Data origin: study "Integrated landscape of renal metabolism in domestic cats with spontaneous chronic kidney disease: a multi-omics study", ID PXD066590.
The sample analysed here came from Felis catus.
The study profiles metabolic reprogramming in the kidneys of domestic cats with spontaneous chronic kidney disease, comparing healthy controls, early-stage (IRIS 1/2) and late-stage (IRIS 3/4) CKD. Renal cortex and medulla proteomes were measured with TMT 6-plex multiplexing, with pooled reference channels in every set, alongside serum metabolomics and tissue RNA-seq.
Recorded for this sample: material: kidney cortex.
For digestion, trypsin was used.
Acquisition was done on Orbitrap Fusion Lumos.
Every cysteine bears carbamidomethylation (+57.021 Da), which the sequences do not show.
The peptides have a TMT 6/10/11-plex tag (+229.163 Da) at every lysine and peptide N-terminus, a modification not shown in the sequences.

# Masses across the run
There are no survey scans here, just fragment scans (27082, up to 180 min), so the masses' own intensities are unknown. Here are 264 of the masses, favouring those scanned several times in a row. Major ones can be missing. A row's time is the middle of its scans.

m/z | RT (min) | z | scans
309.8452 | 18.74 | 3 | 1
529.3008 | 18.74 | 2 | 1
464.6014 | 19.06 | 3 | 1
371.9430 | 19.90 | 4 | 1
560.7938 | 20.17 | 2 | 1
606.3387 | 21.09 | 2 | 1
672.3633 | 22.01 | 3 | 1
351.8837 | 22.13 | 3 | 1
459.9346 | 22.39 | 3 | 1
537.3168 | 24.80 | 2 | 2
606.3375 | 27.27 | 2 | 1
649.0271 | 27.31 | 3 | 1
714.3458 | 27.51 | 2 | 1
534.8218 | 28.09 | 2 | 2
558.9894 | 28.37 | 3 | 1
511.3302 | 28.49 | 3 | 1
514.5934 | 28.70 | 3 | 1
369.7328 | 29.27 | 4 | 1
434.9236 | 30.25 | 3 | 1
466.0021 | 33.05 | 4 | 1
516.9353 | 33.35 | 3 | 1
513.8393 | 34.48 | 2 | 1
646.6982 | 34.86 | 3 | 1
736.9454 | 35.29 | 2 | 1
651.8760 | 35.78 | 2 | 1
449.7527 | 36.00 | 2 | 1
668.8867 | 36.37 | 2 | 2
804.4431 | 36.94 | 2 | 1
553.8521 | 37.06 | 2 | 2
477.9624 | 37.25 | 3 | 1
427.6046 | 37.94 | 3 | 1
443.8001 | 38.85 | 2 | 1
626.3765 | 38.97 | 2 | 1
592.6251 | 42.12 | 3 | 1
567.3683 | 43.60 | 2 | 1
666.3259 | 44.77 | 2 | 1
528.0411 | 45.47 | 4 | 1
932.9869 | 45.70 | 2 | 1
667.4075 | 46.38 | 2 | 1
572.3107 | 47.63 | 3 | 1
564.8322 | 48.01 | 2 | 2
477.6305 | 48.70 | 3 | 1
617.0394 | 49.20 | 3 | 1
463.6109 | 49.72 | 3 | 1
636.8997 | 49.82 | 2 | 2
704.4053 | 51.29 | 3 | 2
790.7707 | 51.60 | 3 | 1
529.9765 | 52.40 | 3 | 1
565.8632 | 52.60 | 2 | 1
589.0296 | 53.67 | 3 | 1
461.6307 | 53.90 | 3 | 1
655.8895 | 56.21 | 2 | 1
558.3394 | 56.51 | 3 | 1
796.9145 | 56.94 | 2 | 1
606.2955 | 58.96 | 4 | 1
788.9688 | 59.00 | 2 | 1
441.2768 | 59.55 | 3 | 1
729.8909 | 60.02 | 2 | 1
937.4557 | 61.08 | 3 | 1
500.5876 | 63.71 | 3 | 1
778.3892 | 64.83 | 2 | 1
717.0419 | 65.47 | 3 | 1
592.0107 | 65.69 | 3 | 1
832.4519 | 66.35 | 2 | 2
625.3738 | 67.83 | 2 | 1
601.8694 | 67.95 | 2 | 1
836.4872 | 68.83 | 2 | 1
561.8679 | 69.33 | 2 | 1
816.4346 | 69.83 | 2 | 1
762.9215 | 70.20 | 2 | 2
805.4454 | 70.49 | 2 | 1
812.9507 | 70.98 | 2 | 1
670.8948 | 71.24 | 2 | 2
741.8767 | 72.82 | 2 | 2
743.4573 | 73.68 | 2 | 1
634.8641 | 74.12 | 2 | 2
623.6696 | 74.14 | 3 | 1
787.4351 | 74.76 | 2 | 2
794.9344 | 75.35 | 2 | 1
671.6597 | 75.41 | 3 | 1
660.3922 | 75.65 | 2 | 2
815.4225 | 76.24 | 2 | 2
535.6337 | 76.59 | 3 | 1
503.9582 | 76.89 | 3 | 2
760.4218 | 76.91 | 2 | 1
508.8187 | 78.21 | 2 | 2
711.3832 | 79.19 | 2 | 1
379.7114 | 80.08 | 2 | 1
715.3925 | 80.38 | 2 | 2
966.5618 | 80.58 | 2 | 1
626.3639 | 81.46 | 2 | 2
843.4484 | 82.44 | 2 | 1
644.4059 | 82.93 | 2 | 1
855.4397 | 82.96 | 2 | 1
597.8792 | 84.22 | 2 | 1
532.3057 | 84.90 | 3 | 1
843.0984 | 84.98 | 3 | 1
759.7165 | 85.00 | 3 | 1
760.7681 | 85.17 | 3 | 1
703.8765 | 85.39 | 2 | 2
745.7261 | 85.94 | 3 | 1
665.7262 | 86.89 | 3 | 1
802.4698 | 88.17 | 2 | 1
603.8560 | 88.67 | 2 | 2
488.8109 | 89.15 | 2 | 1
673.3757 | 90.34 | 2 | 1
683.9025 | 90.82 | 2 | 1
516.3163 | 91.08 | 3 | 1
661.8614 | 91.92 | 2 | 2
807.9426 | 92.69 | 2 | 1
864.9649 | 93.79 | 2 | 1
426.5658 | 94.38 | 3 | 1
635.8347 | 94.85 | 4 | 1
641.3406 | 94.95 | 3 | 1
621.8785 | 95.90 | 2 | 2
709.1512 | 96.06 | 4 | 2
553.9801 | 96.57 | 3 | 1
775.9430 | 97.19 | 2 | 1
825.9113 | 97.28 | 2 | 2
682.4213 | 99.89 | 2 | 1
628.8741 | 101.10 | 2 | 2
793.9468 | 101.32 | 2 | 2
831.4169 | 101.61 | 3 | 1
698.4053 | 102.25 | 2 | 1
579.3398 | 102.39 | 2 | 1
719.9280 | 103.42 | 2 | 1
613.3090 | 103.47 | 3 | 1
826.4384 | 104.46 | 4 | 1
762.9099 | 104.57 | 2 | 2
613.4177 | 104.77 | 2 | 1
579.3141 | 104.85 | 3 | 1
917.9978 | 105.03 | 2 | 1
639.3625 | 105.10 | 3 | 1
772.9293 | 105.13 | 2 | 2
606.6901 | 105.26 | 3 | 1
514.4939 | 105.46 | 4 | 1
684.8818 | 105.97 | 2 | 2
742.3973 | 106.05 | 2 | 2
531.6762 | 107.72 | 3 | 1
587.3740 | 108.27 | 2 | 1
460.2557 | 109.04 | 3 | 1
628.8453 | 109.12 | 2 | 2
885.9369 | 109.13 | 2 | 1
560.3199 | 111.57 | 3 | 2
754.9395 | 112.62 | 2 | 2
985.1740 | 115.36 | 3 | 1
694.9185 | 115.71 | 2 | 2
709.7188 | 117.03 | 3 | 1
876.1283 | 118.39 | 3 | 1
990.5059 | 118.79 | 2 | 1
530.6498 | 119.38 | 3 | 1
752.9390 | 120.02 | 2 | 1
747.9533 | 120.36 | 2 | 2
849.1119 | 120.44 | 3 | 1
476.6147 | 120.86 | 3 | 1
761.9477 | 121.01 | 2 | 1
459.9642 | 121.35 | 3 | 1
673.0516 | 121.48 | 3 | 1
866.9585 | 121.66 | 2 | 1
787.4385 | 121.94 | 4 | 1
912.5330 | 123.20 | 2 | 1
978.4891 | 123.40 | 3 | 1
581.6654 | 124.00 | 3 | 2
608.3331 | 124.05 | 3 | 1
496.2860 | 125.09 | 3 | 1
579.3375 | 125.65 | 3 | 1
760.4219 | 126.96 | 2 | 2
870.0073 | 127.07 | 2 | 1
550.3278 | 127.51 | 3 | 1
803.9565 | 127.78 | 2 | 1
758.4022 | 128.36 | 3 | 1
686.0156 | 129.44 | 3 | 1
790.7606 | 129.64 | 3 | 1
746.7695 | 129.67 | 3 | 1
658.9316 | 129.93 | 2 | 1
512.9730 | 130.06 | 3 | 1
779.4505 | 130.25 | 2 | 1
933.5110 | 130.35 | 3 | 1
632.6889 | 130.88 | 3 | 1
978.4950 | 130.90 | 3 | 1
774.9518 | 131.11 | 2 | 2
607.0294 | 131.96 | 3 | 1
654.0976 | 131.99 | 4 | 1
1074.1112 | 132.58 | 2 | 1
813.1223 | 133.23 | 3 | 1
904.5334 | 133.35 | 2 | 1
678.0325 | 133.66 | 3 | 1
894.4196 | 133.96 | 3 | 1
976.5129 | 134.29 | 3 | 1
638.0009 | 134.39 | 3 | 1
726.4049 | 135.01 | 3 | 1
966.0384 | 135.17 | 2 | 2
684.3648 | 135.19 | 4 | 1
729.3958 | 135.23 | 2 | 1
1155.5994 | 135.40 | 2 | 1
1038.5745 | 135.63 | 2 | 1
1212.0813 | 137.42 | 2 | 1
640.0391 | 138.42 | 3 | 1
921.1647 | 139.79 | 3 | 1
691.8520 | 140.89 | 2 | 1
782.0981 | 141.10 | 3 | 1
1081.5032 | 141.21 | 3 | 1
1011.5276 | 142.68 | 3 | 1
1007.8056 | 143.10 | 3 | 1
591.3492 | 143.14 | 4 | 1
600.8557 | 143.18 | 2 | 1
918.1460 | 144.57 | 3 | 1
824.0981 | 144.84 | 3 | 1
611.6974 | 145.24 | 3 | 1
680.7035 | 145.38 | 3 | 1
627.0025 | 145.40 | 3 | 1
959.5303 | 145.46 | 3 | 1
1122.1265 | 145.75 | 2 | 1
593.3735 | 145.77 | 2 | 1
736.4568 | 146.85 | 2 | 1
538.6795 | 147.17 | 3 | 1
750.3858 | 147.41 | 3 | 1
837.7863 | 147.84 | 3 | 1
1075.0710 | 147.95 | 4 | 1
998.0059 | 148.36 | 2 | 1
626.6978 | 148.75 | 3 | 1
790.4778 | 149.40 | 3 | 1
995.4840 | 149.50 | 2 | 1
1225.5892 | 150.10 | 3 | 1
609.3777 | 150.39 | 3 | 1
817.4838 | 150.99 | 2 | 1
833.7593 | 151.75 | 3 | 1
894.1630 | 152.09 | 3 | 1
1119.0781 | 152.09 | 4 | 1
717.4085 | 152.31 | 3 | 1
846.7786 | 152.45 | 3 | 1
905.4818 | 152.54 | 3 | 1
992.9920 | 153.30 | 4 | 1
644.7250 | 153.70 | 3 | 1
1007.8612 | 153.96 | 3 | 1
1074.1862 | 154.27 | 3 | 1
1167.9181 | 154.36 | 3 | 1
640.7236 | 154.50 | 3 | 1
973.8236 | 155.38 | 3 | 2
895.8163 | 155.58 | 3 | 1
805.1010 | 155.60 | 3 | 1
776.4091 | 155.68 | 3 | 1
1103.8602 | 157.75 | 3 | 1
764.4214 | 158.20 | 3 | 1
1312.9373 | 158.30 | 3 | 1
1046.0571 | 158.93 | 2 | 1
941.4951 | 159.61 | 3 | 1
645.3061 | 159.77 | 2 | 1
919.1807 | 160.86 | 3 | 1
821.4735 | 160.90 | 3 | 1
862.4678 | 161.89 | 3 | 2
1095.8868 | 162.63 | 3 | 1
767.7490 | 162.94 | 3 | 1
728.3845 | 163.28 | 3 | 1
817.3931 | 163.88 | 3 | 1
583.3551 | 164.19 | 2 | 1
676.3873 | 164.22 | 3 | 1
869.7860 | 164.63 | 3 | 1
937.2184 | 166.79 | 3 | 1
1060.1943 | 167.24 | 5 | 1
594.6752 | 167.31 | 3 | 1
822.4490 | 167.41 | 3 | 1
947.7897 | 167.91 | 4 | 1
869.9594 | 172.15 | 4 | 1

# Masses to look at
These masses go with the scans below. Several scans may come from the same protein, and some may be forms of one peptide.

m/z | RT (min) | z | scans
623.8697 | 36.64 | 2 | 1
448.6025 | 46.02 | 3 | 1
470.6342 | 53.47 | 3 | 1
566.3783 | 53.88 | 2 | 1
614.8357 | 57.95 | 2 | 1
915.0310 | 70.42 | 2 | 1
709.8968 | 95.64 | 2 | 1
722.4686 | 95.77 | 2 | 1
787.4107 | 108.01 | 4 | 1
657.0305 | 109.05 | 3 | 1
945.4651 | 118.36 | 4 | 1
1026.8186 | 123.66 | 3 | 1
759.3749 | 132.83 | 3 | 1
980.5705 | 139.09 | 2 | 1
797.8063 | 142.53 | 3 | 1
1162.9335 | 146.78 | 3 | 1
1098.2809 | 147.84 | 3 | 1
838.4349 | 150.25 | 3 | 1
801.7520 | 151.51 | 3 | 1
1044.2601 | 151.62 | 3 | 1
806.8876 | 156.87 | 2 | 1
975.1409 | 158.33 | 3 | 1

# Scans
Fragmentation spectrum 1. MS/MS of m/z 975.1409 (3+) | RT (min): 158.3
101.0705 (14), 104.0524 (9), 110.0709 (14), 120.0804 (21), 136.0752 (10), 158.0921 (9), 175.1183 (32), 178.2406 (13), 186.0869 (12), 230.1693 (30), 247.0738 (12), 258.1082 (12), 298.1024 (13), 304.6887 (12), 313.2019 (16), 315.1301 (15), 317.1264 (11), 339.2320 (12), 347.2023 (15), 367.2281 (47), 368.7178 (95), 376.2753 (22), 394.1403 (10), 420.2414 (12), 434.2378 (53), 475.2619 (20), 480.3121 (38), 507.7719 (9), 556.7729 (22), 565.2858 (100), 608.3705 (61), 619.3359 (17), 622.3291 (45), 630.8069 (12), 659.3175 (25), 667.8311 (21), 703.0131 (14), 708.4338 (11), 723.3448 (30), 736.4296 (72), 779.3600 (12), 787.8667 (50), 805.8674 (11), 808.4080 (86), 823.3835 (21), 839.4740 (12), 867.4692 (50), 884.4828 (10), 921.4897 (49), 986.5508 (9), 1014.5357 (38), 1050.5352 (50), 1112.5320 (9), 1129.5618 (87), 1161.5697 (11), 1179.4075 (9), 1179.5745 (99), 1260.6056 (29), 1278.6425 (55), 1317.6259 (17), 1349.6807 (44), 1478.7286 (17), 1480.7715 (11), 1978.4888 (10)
Assignments:
| m/z | ion |
|---|---|
| 101.0705 | imm Q |
| 104.0524 | imm M |
| 110.0709 | imm H |
| 120.0804 | imm F |
| 158.0921 | y1-NH3 |
| 175.1183 | y1 |
| 186.0869 | internal-GQ |
| 230.1693 | intact tag |
| 247.0738 | internal-DM |
| 258.1082 | internal-QE |
| 304.6887 | b3^2 |
| 315.1301 | internal-GQE |
| 317.1264 | internal-MGQ |
| 339.2320 | a1 |
| 347.2023 | y3 |
| 367.2281 | b1 |
| 368.7178 | b4^2 |
| 394.1403 | internal-MFD |
| 434.2378 | b5^2 |
| 475.2619 | y4 |
| 480.3121 | b2 |
| 507.7719 | b6^2 |
| 556.7729 | b7-NH3^2 |
| 565.2858 | b7^2 |
| 608.3705 | b3 |
| 622.3291 | y5 |
| 630.8069 | b8^2 |
| 659.3175 | b9^2 |
| 708.4338 | a4 |
| 723.3448 | b10^2 |
| 736.4296 | b4 |
| 779.3600 | b11-NH3^2 |
| 787.8667 | b11^2 |
| 808.4080 | y6 |
| 823.3835 | b12^2 |
| 839.4740 | a5 |
| 867.4692 | b5 |
| 921.4897 | y7 |
| 1014.5357 | b6 |
| 1050.5352 | y8 |
| 1112.5320 | b7-NH3 |
| 1129.5618 | b7 |
| 1161.5697 | y9-H2O |
| 1179.5745 | y9 |
| 1260.6056 | b8 |
| 1278.6425 | y10 |
| 1317.6259 | b9 |
| 1349.6807 | y11 |
| 1478.7286 | y12 |
Candidate peptides:
- HLQQMFDMGQEAVEEIWFQTAR, 0.99

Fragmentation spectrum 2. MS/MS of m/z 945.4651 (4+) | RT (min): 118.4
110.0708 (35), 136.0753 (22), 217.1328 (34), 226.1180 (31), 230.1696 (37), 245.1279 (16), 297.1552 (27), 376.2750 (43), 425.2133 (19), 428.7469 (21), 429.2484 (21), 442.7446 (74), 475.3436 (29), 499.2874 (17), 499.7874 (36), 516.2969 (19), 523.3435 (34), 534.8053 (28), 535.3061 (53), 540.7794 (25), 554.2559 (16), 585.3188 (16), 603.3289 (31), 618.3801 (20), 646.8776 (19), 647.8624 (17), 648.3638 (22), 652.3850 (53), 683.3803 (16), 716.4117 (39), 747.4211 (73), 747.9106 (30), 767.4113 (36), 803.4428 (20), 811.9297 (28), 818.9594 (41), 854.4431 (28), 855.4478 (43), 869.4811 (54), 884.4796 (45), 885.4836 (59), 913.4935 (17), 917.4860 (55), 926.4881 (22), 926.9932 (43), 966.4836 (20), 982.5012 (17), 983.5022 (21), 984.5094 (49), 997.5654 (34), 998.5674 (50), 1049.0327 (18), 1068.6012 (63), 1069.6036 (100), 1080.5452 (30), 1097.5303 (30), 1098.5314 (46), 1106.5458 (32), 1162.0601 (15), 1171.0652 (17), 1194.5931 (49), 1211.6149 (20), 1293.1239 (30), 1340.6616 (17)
Assignments:
| m/z | ion |
|---|---|
| 136.0753 | imm Y |
| 230.1696 | intact tag |
| 376.2750 | y1 |
| 475.3436 | y2 |
| 516.2969 | b3 |
| 585.3188 | b4-H2O |
| 603.3289 | b4 |
| 646.8776 | y7^2 |
| 716.4117 | b5 |
| 803.4428 | b6 |
| 818.9594 | y11^2 |
| 869.4811 | y12^2 |
| 917.4860 | b7 |
| 926.9932 | y13^2 |
| 984.5094 | y14^2 |
| 1049.0327 | y15^2 |
| 1080.5452 | b8 |
| 1097.5303 | y16-H2O^2 |
| 1106.5458 | y16^2 |
| 1162.0601 | y17-H2O^2 |
| 1171.0652 | y17^2 |
| 1194.5931 | b9 |
| 1293.1239 | y19^2 |
Candidate peptides:
- SAQSLSNYNPFEDEDDTGSTVSEKEDVK, 0.99

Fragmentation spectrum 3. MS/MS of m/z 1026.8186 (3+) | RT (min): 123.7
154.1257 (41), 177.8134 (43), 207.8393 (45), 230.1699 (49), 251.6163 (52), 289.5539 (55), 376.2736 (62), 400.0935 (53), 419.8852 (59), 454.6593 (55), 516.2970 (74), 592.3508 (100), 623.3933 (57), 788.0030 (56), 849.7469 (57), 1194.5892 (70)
Relative to scan 2, this peptide measures about 700.40 Da lighter. Recurring here: scan 2's b3, b9 and y1.
Assignments:
| m/z | ion |
|---|---|
| 230.1699 | intact tag |
| 376.2736 | y1 |
| 516.2970 | b3 |
| 592.3508 | y3 |
| 1194.5892 | b9 |
Candidate peptides:
- SAQSLSNYNPFEDEDDTGSTVSEK, 0.60

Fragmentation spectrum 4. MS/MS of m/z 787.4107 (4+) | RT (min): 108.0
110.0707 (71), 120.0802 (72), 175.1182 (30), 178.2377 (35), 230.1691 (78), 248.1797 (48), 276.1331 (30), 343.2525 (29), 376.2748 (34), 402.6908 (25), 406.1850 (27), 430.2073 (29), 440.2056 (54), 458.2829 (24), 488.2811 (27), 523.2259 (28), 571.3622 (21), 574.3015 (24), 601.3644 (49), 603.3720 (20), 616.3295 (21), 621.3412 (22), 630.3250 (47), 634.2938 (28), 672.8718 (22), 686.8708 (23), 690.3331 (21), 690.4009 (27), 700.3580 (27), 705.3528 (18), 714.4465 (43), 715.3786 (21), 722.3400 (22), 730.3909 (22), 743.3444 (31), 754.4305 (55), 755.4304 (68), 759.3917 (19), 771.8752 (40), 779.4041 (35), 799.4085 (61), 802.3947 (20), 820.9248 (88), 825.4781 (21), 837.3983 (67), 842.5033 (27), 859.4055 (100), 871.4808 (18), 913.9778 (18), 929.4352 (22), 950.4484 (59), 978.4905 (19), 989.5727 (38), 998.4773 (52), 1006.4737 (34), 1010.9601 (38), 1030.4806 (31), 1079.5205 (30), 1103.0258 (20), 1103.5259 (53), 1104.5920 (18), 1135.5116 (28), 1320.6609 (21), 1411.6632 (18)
Assignments:
| m/z | ion |
|---|---|
| 110.0707 | imm H |
| 120.0802 | imm F |
| 175.1182 | y1 |
| 230.1691 | intact tag |
| 343.2525 | b1 |
| 488.2811 | y4 |
| 571.3622 | b3 |
| 601.3644 | y5 |
| 630.3250 | b8^2 |
| 686.8708 | b9^2 |
| 714.4465 | y6 |
| 715.3786 | b10^2 |
| 759.3917 | y20^3 |
| 779.4041 | b11^2 |
| 820.9248 | b12-H2O^2 |
| 825.4781 | y7-NH3 |
| 842.5033 | y7 |
| 871.4808 | b5 |
| 913.9778 | b14^2 |
| 978.4905 | b15^2 |
| 989.5727 | y8 |
| 1079.5205 | b17^2 |
| 1104.5920 | y9 |
| 1320.6609 | y11 |
Candidate peptides:
- IVEYHHNHIGQTPAESDFQLLEIAR, 0.99

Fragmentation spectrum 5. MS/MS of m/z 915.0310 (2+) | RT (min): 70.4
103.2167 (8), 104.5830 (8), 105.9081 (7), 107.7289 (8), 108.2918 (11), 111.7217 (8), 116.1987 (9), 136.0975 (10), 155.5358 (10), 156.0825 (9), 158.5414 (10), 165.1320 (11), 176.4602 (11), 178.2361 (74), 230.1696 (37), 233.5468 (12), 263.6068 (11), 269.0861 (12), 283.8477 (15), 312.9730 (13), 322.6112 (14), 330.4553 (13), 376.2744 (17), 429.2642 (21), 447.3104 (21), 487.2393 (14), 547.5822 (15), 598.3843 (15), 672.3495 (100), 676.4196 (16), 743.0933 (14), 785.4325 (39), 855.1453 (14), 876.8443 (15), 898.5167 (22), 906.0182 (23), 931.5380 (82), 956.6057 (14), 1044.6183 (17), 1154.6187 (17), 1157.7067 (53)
Assignments:
| m/z | ion |
|---|---|
| 230.1696 | intact tag |
| 376.2744 | y1 |
| 429.2642 | b3 |
| 447.3104 | y2 |
| 672.3495 | b5 |
| 676.4196 | y5 |
| 785.4325 | b6 |
| 898.5167 | b7 |
| 906.0182 | parent-H2O^2 |
| 931.5380 | y8 |
| 1044.6183 | y9 |
| 1157.7067 | y10 |
Candidate peptides:
- GAAQN(deam)IIPASTGAAK, 0.95

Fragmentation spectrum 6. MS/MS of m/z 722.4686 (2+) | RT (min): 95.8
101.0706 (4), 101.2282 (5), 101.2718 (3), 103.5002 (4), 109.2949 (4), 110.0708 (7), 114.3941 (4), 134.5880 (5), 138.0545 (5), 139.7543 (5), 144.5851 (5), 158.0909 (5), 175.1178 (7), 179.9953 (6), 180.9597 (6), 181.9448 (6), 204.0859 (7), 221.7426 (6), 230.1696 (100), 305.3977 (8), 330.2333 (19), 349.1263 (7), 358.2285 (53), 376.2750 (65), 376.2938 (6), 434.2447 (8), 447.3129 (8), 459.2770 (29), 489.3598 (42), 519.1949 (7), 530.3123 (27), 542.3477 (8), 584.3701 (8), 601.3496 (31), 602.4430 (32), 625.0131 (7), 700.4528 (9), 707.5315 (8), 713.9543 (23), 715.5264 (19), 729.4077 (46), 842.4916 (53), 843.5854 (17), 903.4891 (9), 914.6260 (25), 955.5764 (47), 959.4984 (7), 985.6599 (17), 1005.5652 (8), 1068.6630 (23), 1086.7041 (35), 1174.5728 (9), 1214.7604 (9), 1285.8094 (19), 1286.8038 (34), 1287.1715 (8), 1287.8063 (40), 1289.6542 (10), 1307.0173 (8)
Assignments:
| m/z | ion |
|---|---|
| 101.0706 | imm Q |
| 230.1696 | intact tag |
| 330.2333 | a1 |
| 358.2285 | b1 |
| 376.2750 | y1 |
| 459.2770 | b2 |
| 489.3598 | y2 |
| 530.3123 | b3 |
| 601.3496 | b4 |
| 602.4430 | y3 |
| 713.9543 | parent-NH3^2 |
| 715.5264 | y4 |
| 729.4077 | b5 |
| 842.4916 | b6 |
| 843.5854 | y5 |
| 914.6260 | y6 |
| 955.5764 | b7 |
| 985.6599 | y7 |
| 1068.6630 | b8 |
| 1086.7041 | y8 |
Candidate peptides:
- QTAAQLILK, 0.99

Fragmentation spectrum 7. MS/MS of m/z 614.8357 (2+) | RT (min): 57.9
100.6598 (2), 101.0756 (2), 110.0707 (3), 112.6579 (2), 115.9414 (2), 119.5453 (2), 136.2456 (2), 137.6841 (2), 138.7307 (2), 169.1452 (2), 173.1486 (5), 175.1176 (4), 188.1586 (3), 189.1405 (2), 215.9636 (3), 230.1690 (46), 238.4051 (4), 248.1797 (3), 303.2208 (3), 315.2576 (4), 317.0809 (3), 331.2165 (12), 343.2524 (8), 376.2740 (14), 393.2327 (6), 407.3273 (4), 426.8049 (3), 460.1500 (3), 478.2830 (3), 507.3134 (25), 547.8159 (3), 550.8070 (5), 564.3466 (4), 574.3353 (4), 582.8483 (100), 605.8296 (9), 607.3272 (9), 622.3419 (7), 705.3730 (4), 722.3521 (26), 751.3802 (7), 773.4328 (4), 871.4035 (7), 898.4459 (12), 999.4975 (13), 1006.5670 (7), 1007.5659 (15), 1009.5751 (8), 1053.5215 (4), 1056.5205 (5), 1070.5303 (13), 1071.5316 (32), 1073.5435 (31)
Assignments:
| m/z | ion |
|---|---|
| 175.1176 | y1 |
| 230.1690 | intact tag |
| 303.2208 | a1 |
| 331.2165 | b1 |
| 478.2830 | y3 |
| 605.8296 | parent-H2O^2 |
| 607.3272 | y4 |
| 622.3419 | b3 |
| 751.3802 | b4 |
| 898.4459 | b5 |
Candidate peptides:
- TYQQ(deam)FRR, 0.35
- TYQQFR(cit)R, 0.20

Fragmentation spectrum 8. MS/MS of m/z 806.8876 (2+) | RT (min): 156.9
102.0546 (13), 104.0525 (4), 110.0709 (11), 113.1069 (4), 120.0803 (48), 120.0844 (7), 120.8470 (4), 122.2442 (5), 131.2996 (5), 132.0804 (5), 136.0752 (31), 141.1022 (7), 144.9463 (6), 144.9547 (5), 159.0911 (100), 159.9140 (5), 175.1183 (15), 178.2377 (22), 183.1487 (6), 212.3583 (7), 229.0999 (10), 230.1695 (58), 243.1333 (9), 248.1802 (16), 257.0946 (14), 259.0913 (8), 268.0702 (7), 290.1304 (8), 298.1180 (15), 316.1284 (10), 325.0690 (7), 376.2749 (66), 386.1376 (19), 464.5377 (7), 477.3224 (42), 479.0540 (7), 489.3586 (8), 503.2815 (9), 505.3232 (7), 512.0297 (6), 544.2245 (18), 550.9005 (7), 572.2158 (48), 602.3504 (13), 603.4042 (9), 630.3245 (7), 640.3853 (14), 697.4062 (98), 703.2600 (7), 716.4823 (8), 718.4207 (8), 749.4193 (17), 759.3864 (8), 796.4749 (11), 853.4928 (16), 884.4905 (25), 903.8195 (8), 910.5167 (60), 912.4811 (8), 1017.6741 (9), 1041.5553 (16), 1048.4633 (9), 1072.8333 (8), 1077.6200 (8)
Assignments: nothing assigned
Candidate peptides: none found

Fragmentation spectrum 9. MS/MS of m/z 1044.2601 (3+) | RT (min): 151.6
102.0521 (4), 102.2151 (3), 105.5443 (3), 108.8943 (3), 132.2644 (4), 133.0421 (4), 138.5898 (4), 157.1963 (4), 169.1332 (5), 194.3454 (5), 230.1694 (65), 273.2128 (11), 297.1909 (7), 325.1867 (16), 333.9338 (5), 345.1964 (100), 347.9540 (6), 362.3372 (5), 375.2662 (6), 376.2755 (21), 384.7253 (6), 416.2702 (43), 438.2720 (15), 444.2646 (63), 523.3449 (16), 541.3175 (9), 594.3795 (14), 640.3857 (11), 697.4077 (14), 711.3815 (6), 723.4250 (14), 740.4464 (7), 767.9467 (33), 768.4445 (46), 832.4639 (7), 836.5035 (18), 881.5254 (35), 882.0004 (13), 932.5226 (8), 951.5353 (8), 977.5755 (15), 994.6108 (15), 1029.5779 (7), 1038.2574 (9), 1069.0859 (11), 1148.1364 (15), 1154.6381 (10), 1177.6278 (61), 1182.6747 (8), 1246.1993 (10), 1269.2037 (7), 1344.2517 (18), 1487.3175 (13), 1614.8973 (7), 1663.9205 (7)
Assignments:
| m/z | ion |
|---|---|
| 133.0421 | imm C(cam) |
| 230.1694 | intact tag |
| 325.1867 | internal-PVGA |
| 345.1964 | b1 |
| 376.2755 | y1 |
| 416.2702 | a2 |
| 438.2720 | internal-PVGAI |
| 444.2646 | b2 |
| 523.3449 | y2 |
| 541.3175 | b3 |
| 594.3795 | y3 |
| 640.3857 | b4 |
| 697.4077 | b5 |
| 723.4250 | y4 |
| 740.4464 | a6 |
| 767.9467 | y9^2 |
| 768.4445 | b6 |
| 832.4639 | y10^2 |
| 836.5035 | y5 |
| 881.5254 | b7 |
| 882.0004 | y11^2 |
| 932.5226 | y12^2 |
| 951.5353 | y6 |
| 977.5755 | b14^2 |
| 994.6108 | b8 |
| 1038.2574 | parent-H2O^3 |
| 1069.0859 | y14^2 |
| 1148.1364 | b17^2 |
| 1154.6381 | b9 |
| 1177.6278 | y8 |
| 1246.1993 | y18^2 |
| 1269.2037 | b19^2 |
| 1344.2517 | y20^2 |
| 1663.9205 | y10 |
Candidate peptides:
- DVPVGAIICITVEKPEDIEAFK, 0.99

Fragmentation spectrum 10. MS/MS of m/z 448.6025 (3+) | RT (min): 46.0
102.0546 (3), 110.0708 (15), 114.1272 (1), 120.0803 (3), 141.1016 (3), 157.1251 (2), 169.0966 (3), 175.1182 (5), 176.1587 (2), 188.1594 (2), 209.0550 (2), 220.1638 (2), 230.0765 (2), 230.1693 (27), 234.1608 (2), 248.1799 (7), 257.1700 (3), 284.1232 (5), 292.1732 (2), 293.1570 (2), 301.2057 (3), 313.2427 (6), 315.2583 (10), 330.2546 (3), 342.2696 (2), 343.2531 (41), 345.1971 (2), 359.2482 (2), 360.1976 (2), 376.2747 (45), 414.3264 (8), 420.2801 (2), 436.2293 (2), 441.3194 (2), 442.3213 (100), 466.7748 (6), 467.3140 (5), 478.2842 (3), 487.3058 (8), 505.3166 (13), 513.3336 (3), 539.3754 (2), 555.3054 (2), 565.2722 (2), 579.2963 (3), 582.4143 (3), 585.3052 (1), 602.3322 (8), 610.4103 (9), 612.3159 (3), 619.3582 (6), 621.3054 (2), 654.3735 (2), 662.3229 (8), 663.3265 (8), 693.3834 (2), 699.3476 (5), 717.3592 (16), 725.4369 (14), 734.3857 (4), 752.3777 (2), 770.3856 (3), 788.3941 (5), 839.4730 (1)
Assignments:
| m/z | ion |
|---|---|
| 102.0546 | imm E |
| 141.1016 | internal-PA-CO |
| 169.0966 | internal-PA |
| 230.0765 | internal-DN |
| 230.1693 | intact tag |
| 284.1232 | internal-PAD |
| 315.2583 | a1 |
| 343.2531 | b1 |
| 359.2482 | y1-NH3 |
| 376.2747 | y1 |
| 414.3264 | a2 |
| 442.3213 | b2 |
| 487.3058 | y2-H2O |
| 505.3166 | y2 |
| 539.3754 | b3 |
| 582.4143 | a4 |
| 602.3322 | y3-NH3 |
| 610.4103 | b4 |
| 619.3582 | y3 |
| 717.3592 | y4-NH3 |
| 725.4369 | b5 |
| 734.3857 | y4 |
| 788.3941 | y5-NH3 |
| 839.4730 | b6 |
Candidate peptides:
- LVPADNEK, 0.99

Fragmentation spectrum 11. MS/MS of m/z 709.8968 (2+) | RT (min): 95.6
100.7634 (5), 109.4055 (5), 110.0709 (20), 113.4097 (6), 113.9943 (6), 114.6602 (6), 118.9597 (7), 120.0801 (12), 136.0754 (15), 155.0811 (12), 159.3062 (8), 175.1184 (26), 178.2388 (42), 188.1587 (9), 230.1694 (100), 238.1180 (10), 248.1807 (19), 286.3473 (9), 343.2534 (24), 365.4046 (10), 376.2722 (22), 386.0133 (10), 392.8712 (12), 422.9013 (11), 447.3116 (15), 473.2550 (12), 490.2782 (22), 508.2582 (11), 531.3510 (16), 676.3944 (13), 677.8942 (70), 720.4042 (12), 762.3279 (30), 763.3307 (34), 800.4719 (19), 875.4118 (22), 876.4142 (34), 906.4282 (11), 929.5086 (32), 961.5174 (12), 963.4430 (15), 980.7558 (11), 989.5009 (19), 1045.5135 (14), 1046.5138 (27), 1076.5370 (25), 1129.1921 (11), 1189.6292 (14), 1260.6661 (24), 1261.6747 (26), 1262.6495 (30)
Assignments:
| m/z | ion |
|---|---|
| 120.0801 | imm F |
| 175.1184 | y1 |
| 230.1694 | intact tag |
| 343.2534 | b1 |
| 473.2550 | y4-NH3 |
| 490.2782 | y4 |
| 800.4719 | b6 |
| 906.4282 | y8 |
| 929.5086 | b7 |
| 963.4430 | y9 |
| 1076.5370 | y10 |
Candidate peptides:
- ILGSEAEPAFR, 0.99

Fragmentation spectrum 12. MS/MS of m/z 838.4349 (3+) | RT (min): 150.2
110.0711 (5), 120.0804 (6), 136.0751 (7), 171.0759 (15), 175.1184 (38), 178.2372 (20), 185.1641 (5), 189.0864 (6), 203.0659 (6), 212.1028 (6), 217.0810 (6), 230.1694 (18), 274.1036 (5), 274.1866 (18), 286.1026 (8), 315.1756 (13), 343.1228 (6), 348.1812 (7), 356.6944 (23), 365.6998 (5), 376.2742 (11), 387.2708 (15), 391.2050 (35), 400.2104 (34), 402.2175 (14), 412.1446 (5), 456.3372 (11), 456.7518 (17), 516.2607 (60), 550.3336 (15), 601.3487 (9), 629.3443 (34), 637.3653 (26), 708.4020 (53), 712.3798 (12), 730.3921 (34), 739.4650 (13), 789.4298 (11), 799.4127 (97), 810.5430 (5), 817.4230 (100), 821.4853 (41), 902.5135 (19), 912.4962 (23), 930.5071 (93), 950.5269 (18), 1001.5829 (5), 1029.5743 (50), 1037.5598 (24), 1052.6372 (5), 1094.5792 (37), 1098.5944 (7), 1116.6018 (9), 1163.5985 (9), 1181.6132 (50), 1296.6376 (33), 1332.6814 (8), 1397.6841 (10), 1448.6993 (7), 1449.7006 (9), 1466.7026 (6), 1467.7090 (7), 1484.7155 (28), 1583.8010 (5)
Assignments:
| m/z | ion |
|---|---|
| 136.0751 | imm Y |
| 171.0759 | internal-TS-H2O |
| 175.1184 | y1 |
| 189.0864 | internal-TS |
| 203.0659 | internal-DS |
| 217.0810 | internal-TD |
| 230.1694 | intact tag |
| 274.1036 | internal-GSE |
| 274.1866 | y2 |
| 387.2708 | y3 |
| 402.2175 | b2 |
| 516.2607 | b3 |
| 550.3336 | y4 |
| 601.3487 | a4 |
| 629.3443 | b4 |
| 637.3653 | y5 |
| 708.4020 | y6 |
| 712.3798 | b5-H2O |
| 730.3921 | b5 |
| 789.4298 | a6 |
| 799.4127 | b6-H2O |
| 817.4230 | b6 |
| 821.4853 | y7 |
| 902.5135 | a7 |
| 912.4962 | b7-H2O |
| 930.5071 | b7 |
| 950.5269 | y8 |
| 1001.5829 | a8 |
| 1029.5743 | b8 |
| 1037.5598 | y9 |
| 1094.5792 | y10 |
| 1098.5944 | b9-H2O |
| 1116.6018 | b9 |
| 1163.5985 | y11-H2O |
| 1181.6132 | y11 |
| 1296.6376 | y12 |
| 1332.6814 | b11 |
| 1397.6841 | y13 |
| 1466.7026 | y14-H2O |
| 1467.7090 | y14-H2O 13C |
| 1484.7155 | y14 |
| 1583.8010 | y15 |
Candidate peptides:
- GDNLTSLVSTDSGSEIASYLVR, 0.99

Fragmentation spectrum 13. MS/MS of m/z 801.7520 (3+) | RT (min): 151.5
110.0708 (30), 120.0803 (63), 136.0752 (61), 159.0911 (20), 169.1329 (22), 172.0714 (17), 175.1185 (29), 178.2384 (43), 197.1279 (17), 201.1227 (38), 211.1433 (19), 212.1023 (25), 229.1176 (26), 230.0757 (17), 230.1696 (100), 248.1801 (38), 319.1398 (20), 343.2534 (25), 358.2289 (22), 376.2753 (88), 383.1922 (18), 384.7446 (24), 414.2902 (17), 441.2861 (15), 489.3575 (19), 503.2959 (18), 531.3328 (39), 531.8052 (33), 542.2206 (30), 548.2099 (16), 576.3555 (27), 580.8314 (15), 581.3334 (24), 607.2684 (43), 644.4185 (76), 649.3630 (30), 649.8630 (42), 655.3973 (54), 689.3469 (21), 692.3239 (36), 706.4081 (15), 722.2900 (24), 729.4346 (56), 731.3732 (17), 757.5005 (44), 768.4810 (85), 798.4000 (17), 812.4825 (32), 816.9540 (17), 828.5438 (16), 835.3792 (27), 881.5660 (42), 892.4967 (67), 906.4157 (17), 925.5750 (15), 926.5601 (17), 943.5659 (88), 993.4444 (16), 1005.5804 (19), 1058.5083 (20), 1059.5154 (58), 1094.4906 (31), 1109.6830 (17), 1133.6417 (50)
Assignments:
| m/z | ion |
|---|---|
| 175.1185 | y1 |
| 230.1696 | intact tag |
| 358.2289 | b1 |
| 607.2684 | y5 |
| 655.3973 | b4 |
| 722.2900 | y6 |
| 768.4810 | b5 |
| 835.3792 | y7 |
| 881.5660 | b6 |
| 906.4157 | y8 |
| 993.4444 | y9 |
| 1094.4906 | y10 |
| 1109.6830 | b8 |
Candidate peptides:
- QPTVLILDEATSALDSESER, 0.99

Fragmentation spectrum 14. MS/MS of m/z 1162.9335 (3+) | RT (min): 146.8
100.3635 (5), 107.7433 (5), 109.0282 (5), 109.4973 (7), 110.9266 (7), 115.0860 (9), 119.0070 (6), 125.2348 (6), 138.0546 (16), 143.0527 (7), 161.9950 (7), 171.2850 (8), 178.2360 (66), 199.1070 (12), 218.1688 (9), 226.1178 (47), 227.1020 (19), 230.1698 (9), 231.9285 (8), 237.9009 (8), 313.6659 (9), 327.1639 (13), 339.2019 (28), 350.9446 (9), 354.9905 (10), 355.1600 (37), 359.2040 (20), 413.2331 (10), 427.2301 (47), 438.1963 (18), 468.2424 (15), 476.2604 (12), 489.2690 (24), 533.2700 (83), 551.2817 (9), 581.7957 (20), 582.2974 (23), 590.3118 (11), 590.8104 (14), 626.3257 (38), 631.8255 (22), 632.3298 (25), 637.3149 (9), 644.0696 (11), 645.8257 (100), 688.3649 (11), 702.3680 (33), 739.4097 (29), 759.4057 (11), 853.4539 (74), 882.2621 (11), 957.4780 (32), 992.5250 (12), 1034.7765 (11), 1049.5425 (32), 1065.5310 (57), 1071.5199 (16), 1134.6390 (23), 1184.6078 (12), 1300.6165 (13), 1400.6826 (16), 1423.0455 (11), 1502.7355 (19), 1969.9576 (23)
Assignments: nothing assigned
Candidate peptides: unassigned
Part of the spectrum fits: MQHLNPDPQLIPEQITTDINPECLVSPR, charge 3, m/z 1162.26; its peaks: y3 359.2040, b2 489.2690, b3 626.3257, b4 739.4097, b5 853.4539, y8 957.4780, b7 1065.5310, y9 1071.5199, y10 1184.6078, y12 1400.6826

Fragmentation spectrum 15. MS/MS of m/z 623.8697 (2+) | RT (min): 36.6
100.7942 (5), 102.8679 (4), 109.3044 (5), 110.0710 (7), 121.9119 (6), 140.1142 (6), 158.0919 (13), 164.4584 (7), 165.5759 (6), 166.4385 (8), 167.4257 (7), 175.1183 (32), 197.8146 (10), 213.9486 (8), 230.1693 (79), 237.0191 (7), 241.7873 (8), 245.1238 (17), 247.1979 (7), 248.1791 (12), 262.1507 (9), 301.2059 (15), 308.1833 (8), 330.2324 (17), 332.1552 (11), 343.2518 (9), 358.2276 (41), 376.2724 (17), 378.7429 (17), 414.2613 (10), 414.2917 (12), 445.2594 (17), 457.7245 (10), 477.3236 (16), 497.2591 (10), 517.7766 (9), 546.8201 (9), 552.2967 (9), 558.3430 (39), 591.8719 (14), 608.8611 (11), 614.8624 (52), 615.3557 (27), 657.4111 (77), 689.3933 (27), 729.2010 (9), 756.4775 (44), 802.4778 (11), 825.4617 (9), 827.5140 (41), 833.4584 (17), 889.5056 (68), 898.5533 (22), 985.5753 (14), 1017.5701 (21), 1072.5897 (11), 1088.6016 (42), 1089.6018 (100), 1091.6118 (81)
Assignments:
| m/z | ion |
|---|---|
| 158.0919 | y1-NH3 |
| 175.1183 | y1 |
| 230.1693 | intact tag |
| 245.1238 | y2-NH3 |
| 262.1507 | y2 |
| 330.2324 | a1 |
| 332.1552 | y3-NH3 |
| 358.2276 | b1 |
| 445.2594 | b2 |
| 558.3430 | b3 |
| 614.8624 | parent-H2O^2 |
| 615.3557 | parent-NH3^2 |
| 657.4111 | b4 |
| 689.3933 | y7 |
| 756.4775 | b5 |
| 802.4778 | y8 |
| 827.5140 | b6 |
| 889.5056 | y9 |
| 898.5533 | b7 |
| 985.5753 | b8 |
Candidate peptides:
- QSLVVAASSR, 0.99

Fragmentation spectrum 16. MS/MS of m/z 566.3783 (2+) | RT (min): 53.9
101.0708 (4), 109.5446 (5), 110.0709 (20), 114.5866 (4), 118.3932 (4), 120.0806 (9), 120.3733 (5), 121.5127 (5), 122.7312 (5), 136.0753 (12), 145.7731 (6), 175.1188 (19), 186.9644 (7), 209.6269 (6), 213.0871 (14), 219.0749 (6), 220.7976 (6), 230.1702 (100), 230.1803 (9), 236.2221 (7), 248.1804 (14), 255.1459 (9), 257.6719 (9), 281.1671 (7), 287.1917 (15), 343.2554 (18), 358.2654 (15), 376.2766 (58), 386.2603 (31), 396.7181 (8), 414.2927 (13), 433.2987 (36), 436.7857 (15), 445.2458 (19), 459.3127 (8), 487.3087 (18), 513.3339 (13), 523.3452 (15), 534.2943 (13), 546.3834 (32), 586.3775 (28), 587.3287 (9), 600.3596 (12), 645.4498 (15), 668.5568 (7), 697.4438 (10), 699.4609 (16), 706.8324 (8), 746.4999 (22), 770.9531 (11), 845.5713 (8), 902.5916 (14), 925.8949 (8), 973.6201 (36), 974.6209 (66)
Assignments:
| m/z | ion |
|---|---|
| 230.1702 | intact tag |
| 287.1917 | b1 |
| 358.2654 | a2 |
| 376.2766 | y1 |
| 386.2603 | b2 |
| 433.2987 | y2 |
| 459.3127 | a3 |
| 487.3087 | b3 |
| 546.3834 | y3 |
| 586.3775 | b4 |
| 645.4498 | y4 |
| 699.4609 | b5 |
| 746.4999 | y5 |
| 845.5713 | y6 |
Candidate peptides:
- GVTVIGK, 0.99

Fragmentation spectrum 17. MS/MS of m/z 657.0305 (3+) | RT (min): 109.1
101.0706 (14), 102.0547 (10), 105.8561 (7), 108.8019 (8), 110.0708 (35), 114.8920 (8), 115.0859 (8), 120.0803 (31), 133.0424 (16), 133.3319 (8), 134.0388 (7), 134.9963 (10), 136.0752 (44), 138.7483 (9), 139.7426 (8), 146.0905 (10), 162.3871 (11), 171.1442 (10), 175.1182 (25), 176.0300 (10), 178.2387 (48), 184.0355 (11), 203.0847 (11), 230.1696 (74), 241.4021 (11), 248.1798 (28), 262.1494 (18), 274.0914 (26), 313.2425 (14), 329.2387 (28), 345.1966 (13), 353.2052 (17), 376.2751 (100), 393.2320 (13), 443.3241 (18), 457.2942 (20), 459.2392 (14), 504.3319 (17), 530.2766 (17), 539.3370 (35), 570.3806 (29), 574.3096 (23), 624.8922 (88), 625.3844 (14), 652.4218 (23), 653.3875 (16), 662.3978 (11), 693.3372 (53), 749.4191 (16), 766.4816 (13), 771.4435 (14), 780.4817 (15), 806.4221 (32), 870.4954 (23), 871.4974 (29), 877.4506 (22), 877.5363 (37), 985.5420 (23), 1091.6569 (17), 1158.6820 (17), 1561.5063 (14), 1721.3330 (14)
Assignments: nothing assigned
Candidate peptides: no confident match

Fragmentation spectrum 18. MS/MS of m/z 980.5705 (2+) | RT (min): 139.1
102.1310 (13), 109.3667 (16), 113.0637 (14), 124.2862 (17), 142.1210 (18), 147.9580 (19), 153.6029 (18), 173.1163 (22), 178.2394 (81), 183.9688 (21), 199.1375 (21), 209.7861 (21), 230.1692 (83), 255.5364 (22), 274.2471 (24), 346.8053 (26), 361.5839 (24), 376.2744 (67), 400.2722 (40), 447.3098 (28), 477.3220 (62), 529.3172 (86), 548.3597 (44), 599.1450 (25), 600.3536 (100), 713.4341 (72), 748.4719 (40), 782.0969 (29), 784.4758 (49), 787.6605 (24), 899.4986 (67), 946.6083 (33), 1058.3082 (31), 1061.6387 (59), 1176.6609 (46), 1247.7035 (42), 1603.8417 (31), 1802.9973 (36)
Assignments:
| m/z | ion |
|---|---|
| 230.1692 | intact tag |
| 376.2744 | y1 |
| 400.2722 | b2 |
| 477.3220 | y2 |
| 529.3172 | b3 |
| 548.3597 | y3 |
| 600.3536 | b4 |
| 713.4341 | b5 |
| 748.4719 | y5 |
| 784.4758 | b6 |
| 899.4986 | b7 |
| 946.6083 | y7 |
| 1061.6387 | y8 |
| 1176.6609 | y9 |
| 1247.7035 | y10 |
Candidate peptides:
- GLEAIAN(deam)DVVSLATK, 0.99

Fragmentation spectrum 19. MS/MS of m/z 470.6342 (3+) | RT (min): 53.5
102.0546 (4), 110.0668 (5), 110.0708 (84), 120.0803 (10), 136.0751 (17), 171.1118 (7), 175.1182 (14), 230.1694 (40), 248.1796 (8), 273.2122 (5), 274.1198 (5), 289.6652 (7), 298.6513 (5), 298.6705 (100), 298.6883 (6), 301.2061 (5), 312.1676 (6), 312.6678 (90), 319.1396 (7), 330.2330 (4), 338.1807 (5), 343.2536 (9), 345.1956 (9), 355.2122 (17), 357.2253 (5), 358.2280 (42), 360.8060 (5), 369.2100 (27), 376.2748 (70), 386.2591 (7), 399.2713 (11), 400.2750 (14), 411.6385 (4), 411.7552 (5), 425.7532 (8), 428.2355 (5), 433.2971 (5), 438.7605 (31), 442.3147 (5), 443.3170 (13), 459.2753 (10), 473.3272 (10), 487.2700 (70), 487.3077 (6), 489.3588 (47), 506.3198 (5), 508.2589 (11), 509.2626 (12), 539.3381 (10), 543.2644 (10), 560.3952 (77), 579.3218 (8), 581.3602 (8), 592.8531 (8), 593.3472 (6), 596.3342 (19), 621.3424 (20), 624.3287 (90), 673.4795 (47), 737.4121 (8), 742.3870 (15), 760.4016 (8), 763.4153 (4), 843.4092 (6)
Assignments:
| m/z | ion |
|---|---|
| 102.0546 | imm E |
| 110.0708 | imm H |
| 230.1694 | intact tag |
| 312.6678 | b3^2 |
| 330.2330 | a1 |
| 358.2280 | b1 |
| 369.2100 | b4^2 |
| 376.2748 | y1 |
| 425.7532 | b5^2 |
| 459.2753 | a2 |
| 487.2700 | b2 |
| 489.3588 | y2 |
| 560.3952 | y3 |
| 596.3342 | a3 |
| 624.3287 | b3 |
| 673.4795 | y4 |
| 737.4121 | b4 |
Candidate peptides:
- QEHLLALK, 0.99

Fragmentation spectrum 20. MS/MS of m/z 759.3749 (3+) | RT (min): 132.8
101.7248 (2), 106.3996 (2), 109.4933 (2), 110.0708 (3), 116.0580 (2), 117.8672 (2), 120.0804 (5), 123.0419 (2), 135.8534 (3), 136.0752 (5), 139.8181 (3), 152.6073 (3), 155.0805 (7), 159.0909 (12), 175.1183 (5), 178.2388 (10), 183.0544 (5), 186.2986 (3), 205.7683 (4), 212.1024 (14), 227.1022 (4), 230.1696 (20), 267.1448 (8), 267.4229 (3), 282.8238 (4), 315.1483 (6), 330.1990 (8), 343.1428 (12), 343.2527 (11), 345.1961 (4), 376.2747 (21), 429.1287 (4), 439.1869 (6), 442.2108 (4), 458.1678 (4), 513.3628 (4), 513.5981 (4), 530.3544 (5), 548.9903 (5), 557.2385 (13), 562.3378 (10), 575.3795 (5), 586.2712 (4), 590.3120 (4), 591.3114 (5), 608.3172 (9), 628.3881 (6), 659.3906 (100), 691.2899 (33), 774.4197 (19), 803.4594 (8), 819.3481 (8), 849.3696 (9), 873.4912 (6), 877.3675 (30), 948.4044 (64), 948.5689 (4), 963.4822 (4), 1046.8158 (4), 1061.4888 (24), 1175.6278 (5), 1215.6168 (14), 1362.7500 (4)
Assignments:
| m/z | ion |
|---|---|
| 155.0805 | internal-PG |
| 159.0909 | imm W |
| 212.1024 | internal-PGG |
| 230.1696 | intact tag |
| 330.1990 | y4^2 |
| 343.1428 | internal-PGGM |
| 345.1961 | b1 |
| 376.2747 | y1 |
| 442.2108 | internal-PGGMV |
| 557.2385 | internal-PGGMVD |
| 562.3378 | y3 |
| 608.3172 | y10^2 |
| 659.3906 | y4 |
| 691.2899 | b4 |
| 774.4197 | y5 |
| 849.3696 | a5 |
| 873.4912 | y6 |
| 877.3675 | b5 |
| 948.4044 | b6 |
| 1061.4888 | b7 |
| 1215.6168 | y10 |
Candidate peptides:
- DCGEWAIPGGMVDPGEK, 0.99

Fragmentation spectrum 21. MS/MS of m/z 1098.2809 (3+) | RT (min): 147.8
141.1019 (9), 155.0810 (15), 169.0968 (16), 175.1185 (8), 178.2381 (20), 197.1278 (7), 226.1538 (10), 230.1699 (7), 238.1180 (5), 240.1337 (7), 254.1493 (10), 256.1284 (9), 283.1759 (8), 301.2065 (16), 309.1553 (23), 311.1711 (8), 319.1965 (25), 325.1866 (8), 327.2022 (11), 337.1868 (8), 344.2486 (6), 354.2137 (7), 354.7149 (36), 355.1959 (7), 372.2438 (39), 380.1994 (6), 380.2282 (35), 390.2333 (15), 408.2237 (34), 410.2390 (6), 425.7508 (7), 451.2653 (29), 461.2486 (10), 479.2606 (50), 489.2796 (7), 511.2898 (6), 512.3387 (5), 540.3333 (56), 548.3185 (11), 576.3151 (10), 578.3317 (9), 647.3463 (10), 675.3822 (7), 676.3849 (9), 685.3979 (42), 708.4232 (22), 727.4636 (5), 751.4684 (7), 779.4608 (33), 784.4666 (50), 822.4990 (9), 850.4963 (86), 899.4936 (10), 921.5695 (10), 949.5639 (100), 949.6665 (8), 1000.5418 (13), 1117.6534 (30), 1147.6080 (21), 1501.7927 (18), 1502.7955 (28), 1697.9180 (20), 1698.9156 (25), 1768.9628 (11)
Assignments:
| m/z | ion |
|---|---|
| 141.1019 | internal-AP-CO |
| 155.0810 | internal-PG |
| 169.0968 | internal-AP |
| 175.1185 | y1 |
| 197.1278 | internal-VP |
| 230.1699 | intact tag |
| 238.1180 | internal-PTG-H2O |
| 240.1337 | internal-APA |
| 254.1493 | internal-PGV |
| 256.1284 | internal-PTG |
| 301.2065 | b1 |
| 309.1553 | internal-PGPG |
| 311.1711 | internal-APAA |
| 325.1866 | internal-PGVA |
| 337.1868 | internal-APAP |
| 344.2486 | a2 |
| 355.1959 | internal-VPTG |
| 372.2438 | b2 |
| 408.2237 | internal-PAPAA |
| 410.2390 | internal-PAAAV |
| 479.2606 | internal-PAPAAA |
| 489.2796 | y4 |
| 511.2898 | internal-PVSNI |
| 512.3387 | a4 |
| 540.3333 | b4 |
| 685.3979 | y6 |
| 708.4232 | b6 |
| 751.4684 | a7 |
| 779.4608 | b7 |
| 784.4666 | y7 |
| 822.4990 | a8 |
| 850.4963 | b8 |
| 899.4936 | y8 |
| 921.5695 | a9 |
| 949.5639 | b9 |
| 1000.5418 | y9 |
| 1117.6534 | b11 |
| 1147.6080 | y10 |
| 1501.7927 | y14 |
| 1502.7955 | y14 13C |
| 1697.9180 | y16 |
| 1698.9156 | y16 13C |
| 1768.9628 | y17 |
Candidate peptides:
- AAPAPAAAVPAPGPGVAPVPTGVFTDVPVSNIR, 0.99

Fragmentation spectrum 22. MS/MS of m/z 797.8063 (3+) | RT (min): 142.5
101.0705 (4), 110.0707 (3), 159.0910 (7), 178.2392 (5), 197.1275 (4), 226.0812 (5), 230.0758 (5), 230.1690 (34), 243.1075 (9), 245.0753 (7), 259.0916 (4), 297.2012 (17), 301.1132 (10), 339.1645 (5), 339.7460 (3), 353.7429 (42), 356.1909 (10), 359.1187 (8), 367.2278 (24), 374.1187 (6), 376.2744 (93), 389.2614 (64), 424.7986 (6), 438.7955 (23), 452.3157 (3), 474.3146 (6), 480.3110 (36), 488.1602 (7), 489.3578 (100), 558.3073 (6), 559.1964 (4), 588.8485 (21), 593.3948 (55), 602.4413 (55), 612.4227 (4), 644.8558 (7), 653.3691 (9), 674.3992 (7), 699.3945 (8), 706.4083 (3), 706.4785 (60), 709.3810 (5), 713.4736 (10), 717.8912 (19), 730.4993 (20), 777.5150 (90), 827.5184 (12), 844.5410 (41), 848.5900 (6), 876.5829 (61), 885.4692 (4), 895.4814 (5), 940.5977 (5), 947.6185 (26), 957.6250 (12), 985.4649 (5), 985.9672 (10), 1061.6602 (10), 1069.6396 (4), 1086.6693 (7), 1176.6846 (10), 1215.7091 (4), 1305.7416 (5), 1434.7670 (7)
Assignments:
| m/z | ion |
|---|---|
| 101.0705 | imm Q |
| 110.0707 | imm H |
| 230.0758 | internal-ND |
| 230.1690 | intact tag |
| 243.1075 | internal-NQ |
| 245.0753 | internal-DE |
| 259.0916 | internal-EE |
| 297.2012 | b3^2 |
| 301.1132 | internal-AND |
| 353.7429 | b4^2 |
| 356.1909 | internal-LNQ |
| 359.1187 | internal-NDE |
| 367.2278 | b1 |
| 374.1187 | internal-DEE |
| 376.2744 | y1 |
| 389.2614 | b5^2 |
| 438.7955 | b6^2 |
| 452.3157 | a2 |
| 474.3146 | b7^2 |
| 480.3110 | b2 |
| 488.1602 | internal-NDEE |
| 489.3578 | y2 |
| 588.8485 | b9^2 |
| 593.3948 | b3 |
| 602.4413 | y3 |
| 644.8558 | b10-NH3^2 |
| 653.3691 | b10^2 |
| 706.4785 | b4 |
| 709.3810 | b11-NH3^2 |
| 713.4736 | y4-NH3 |
| 717.8912 | b11^2 |
| 730.4993 | y4 |
| 777.5150 | b5 |
| 827.5184 | y5-NH3 |
| 844.5410 | y5 |
| 848.5900 | a6 |
| 876.5829 | b6 |
| 895.4814 | b14^2 |
| 940.5977 | y6-NH3 |
| 947.6185 | b7 |
| 957.6250 | y6 |
| 1061.6602 | b8 |
| 1069.6396 | y7-NH3 |
| 1086.6693 | y7 |
| 1176.6846 | b9 |
| 1215.7091 | y8 |
| 1305.7416 | b10 |
| 1434.7670 | b11 |
Candidate peptides:
- HILLAVANDEELNQLLK, 0.99

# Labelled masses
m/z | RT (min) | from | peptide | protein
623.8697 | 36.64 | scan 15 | QSLVVAASSR | FARP1
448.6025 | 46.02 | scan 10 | LVPADNEK | DLAT
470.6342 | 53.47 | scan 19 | QEHLLALK | TRAPPC13
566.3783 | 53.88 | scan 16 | GVTVIGK | TRAPPC13
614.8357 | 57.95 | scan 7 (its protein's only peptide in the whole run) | TYQQ(deam)FRR (only a guess) | SMC6, if the peptide is right (rests on one peptide)
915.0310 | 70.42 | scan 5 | GAAQN(deam)IIPASTGAAK | GAPDH
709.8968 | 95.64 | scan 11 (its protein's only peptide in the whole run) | ILGSEAEPAFR | GPX8 (rests on one peptide)
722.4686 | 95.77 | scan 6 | QTAAQLILK | MACROH2A1
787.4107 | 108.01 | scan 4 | IVEYHHNHIGQTPAESDFQLLEIAR | FARP1
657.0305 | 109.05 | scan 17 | unlabelled | -
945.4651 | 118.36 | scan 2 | SAQSLSNYNPFEDEDDTGSTVSEKEDVK | PACSIN2
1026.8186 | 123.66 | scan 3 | SAQSLSNYNPFEDEDDTGSTVSEK (uncertain) | PACSIN2, if the peptide is right
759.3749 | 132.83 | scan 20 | DCGEWAIPGGMVDPGEK | NUDT9
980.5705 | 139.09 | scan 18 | GLEAIAN(deam)DVVSLATK | DLAT
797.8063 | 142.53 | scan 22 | HILLAVANDEELNQLLK | MACROH2A1
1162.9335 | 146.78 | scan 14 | unlabelled | -
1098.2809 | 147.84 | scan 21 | AAPAPAAAVPAPGPGVAPVPTGVFTDVPVSNIR | DLAT
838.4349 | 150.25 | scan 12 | GDNLTSLVSTDSGSEIASYLVR | HYKK
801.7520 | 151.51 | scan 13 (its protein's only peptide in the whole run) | QPTVLILDEATSALDSESER | ABCB8 (rests on one peptide)
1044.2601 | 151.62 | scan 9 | DVPVGAIICITVEKPEDIEAFK | DLAT
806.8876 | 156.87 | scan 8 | unlabelled | -
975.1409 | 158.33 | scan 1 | HLQQMFDMGQEAVEEIWFQTAR | HYKK

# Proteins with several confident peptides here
- Scans 1 and 12: 2 peptides of Hydroxylysine kinase (HYKK, A0ABI7XHB0). These scans cover residues 116-137 and 357-378 of its 386 residues.
- Scans 4 and 15: 2 peptides of FERM, ARHGEF and pleckstrin domain-containing protein 1 (FARP1, A0ABI7YJ78). These scans cover residues 196-220 and 830-839 of its 1056 residues.
- Scans 6 and 22: 2 peptides of Core histone macro-H2A (MACROH2A1, A0ABI7XPM0). These scans cover residues 80-96 and 323-331 of its 371 residues.
- Scans 9, 10, 18 and 21: 4 peptides of Acetyltransferase component of pyruvate dehydrogenase complex (DLAT, A0ABI7ZC99). These scans cover residues 156-177, 397-429, 533-547 and 597-604 of its 647 residues.
- Scans 16 and 19: 2 peptides of Trafficking protein particle complex subunit 13 (TRAPPC13, A0ABI7ZJT5). These scans cover residues 8-15 and 270-276 of its 418 residues.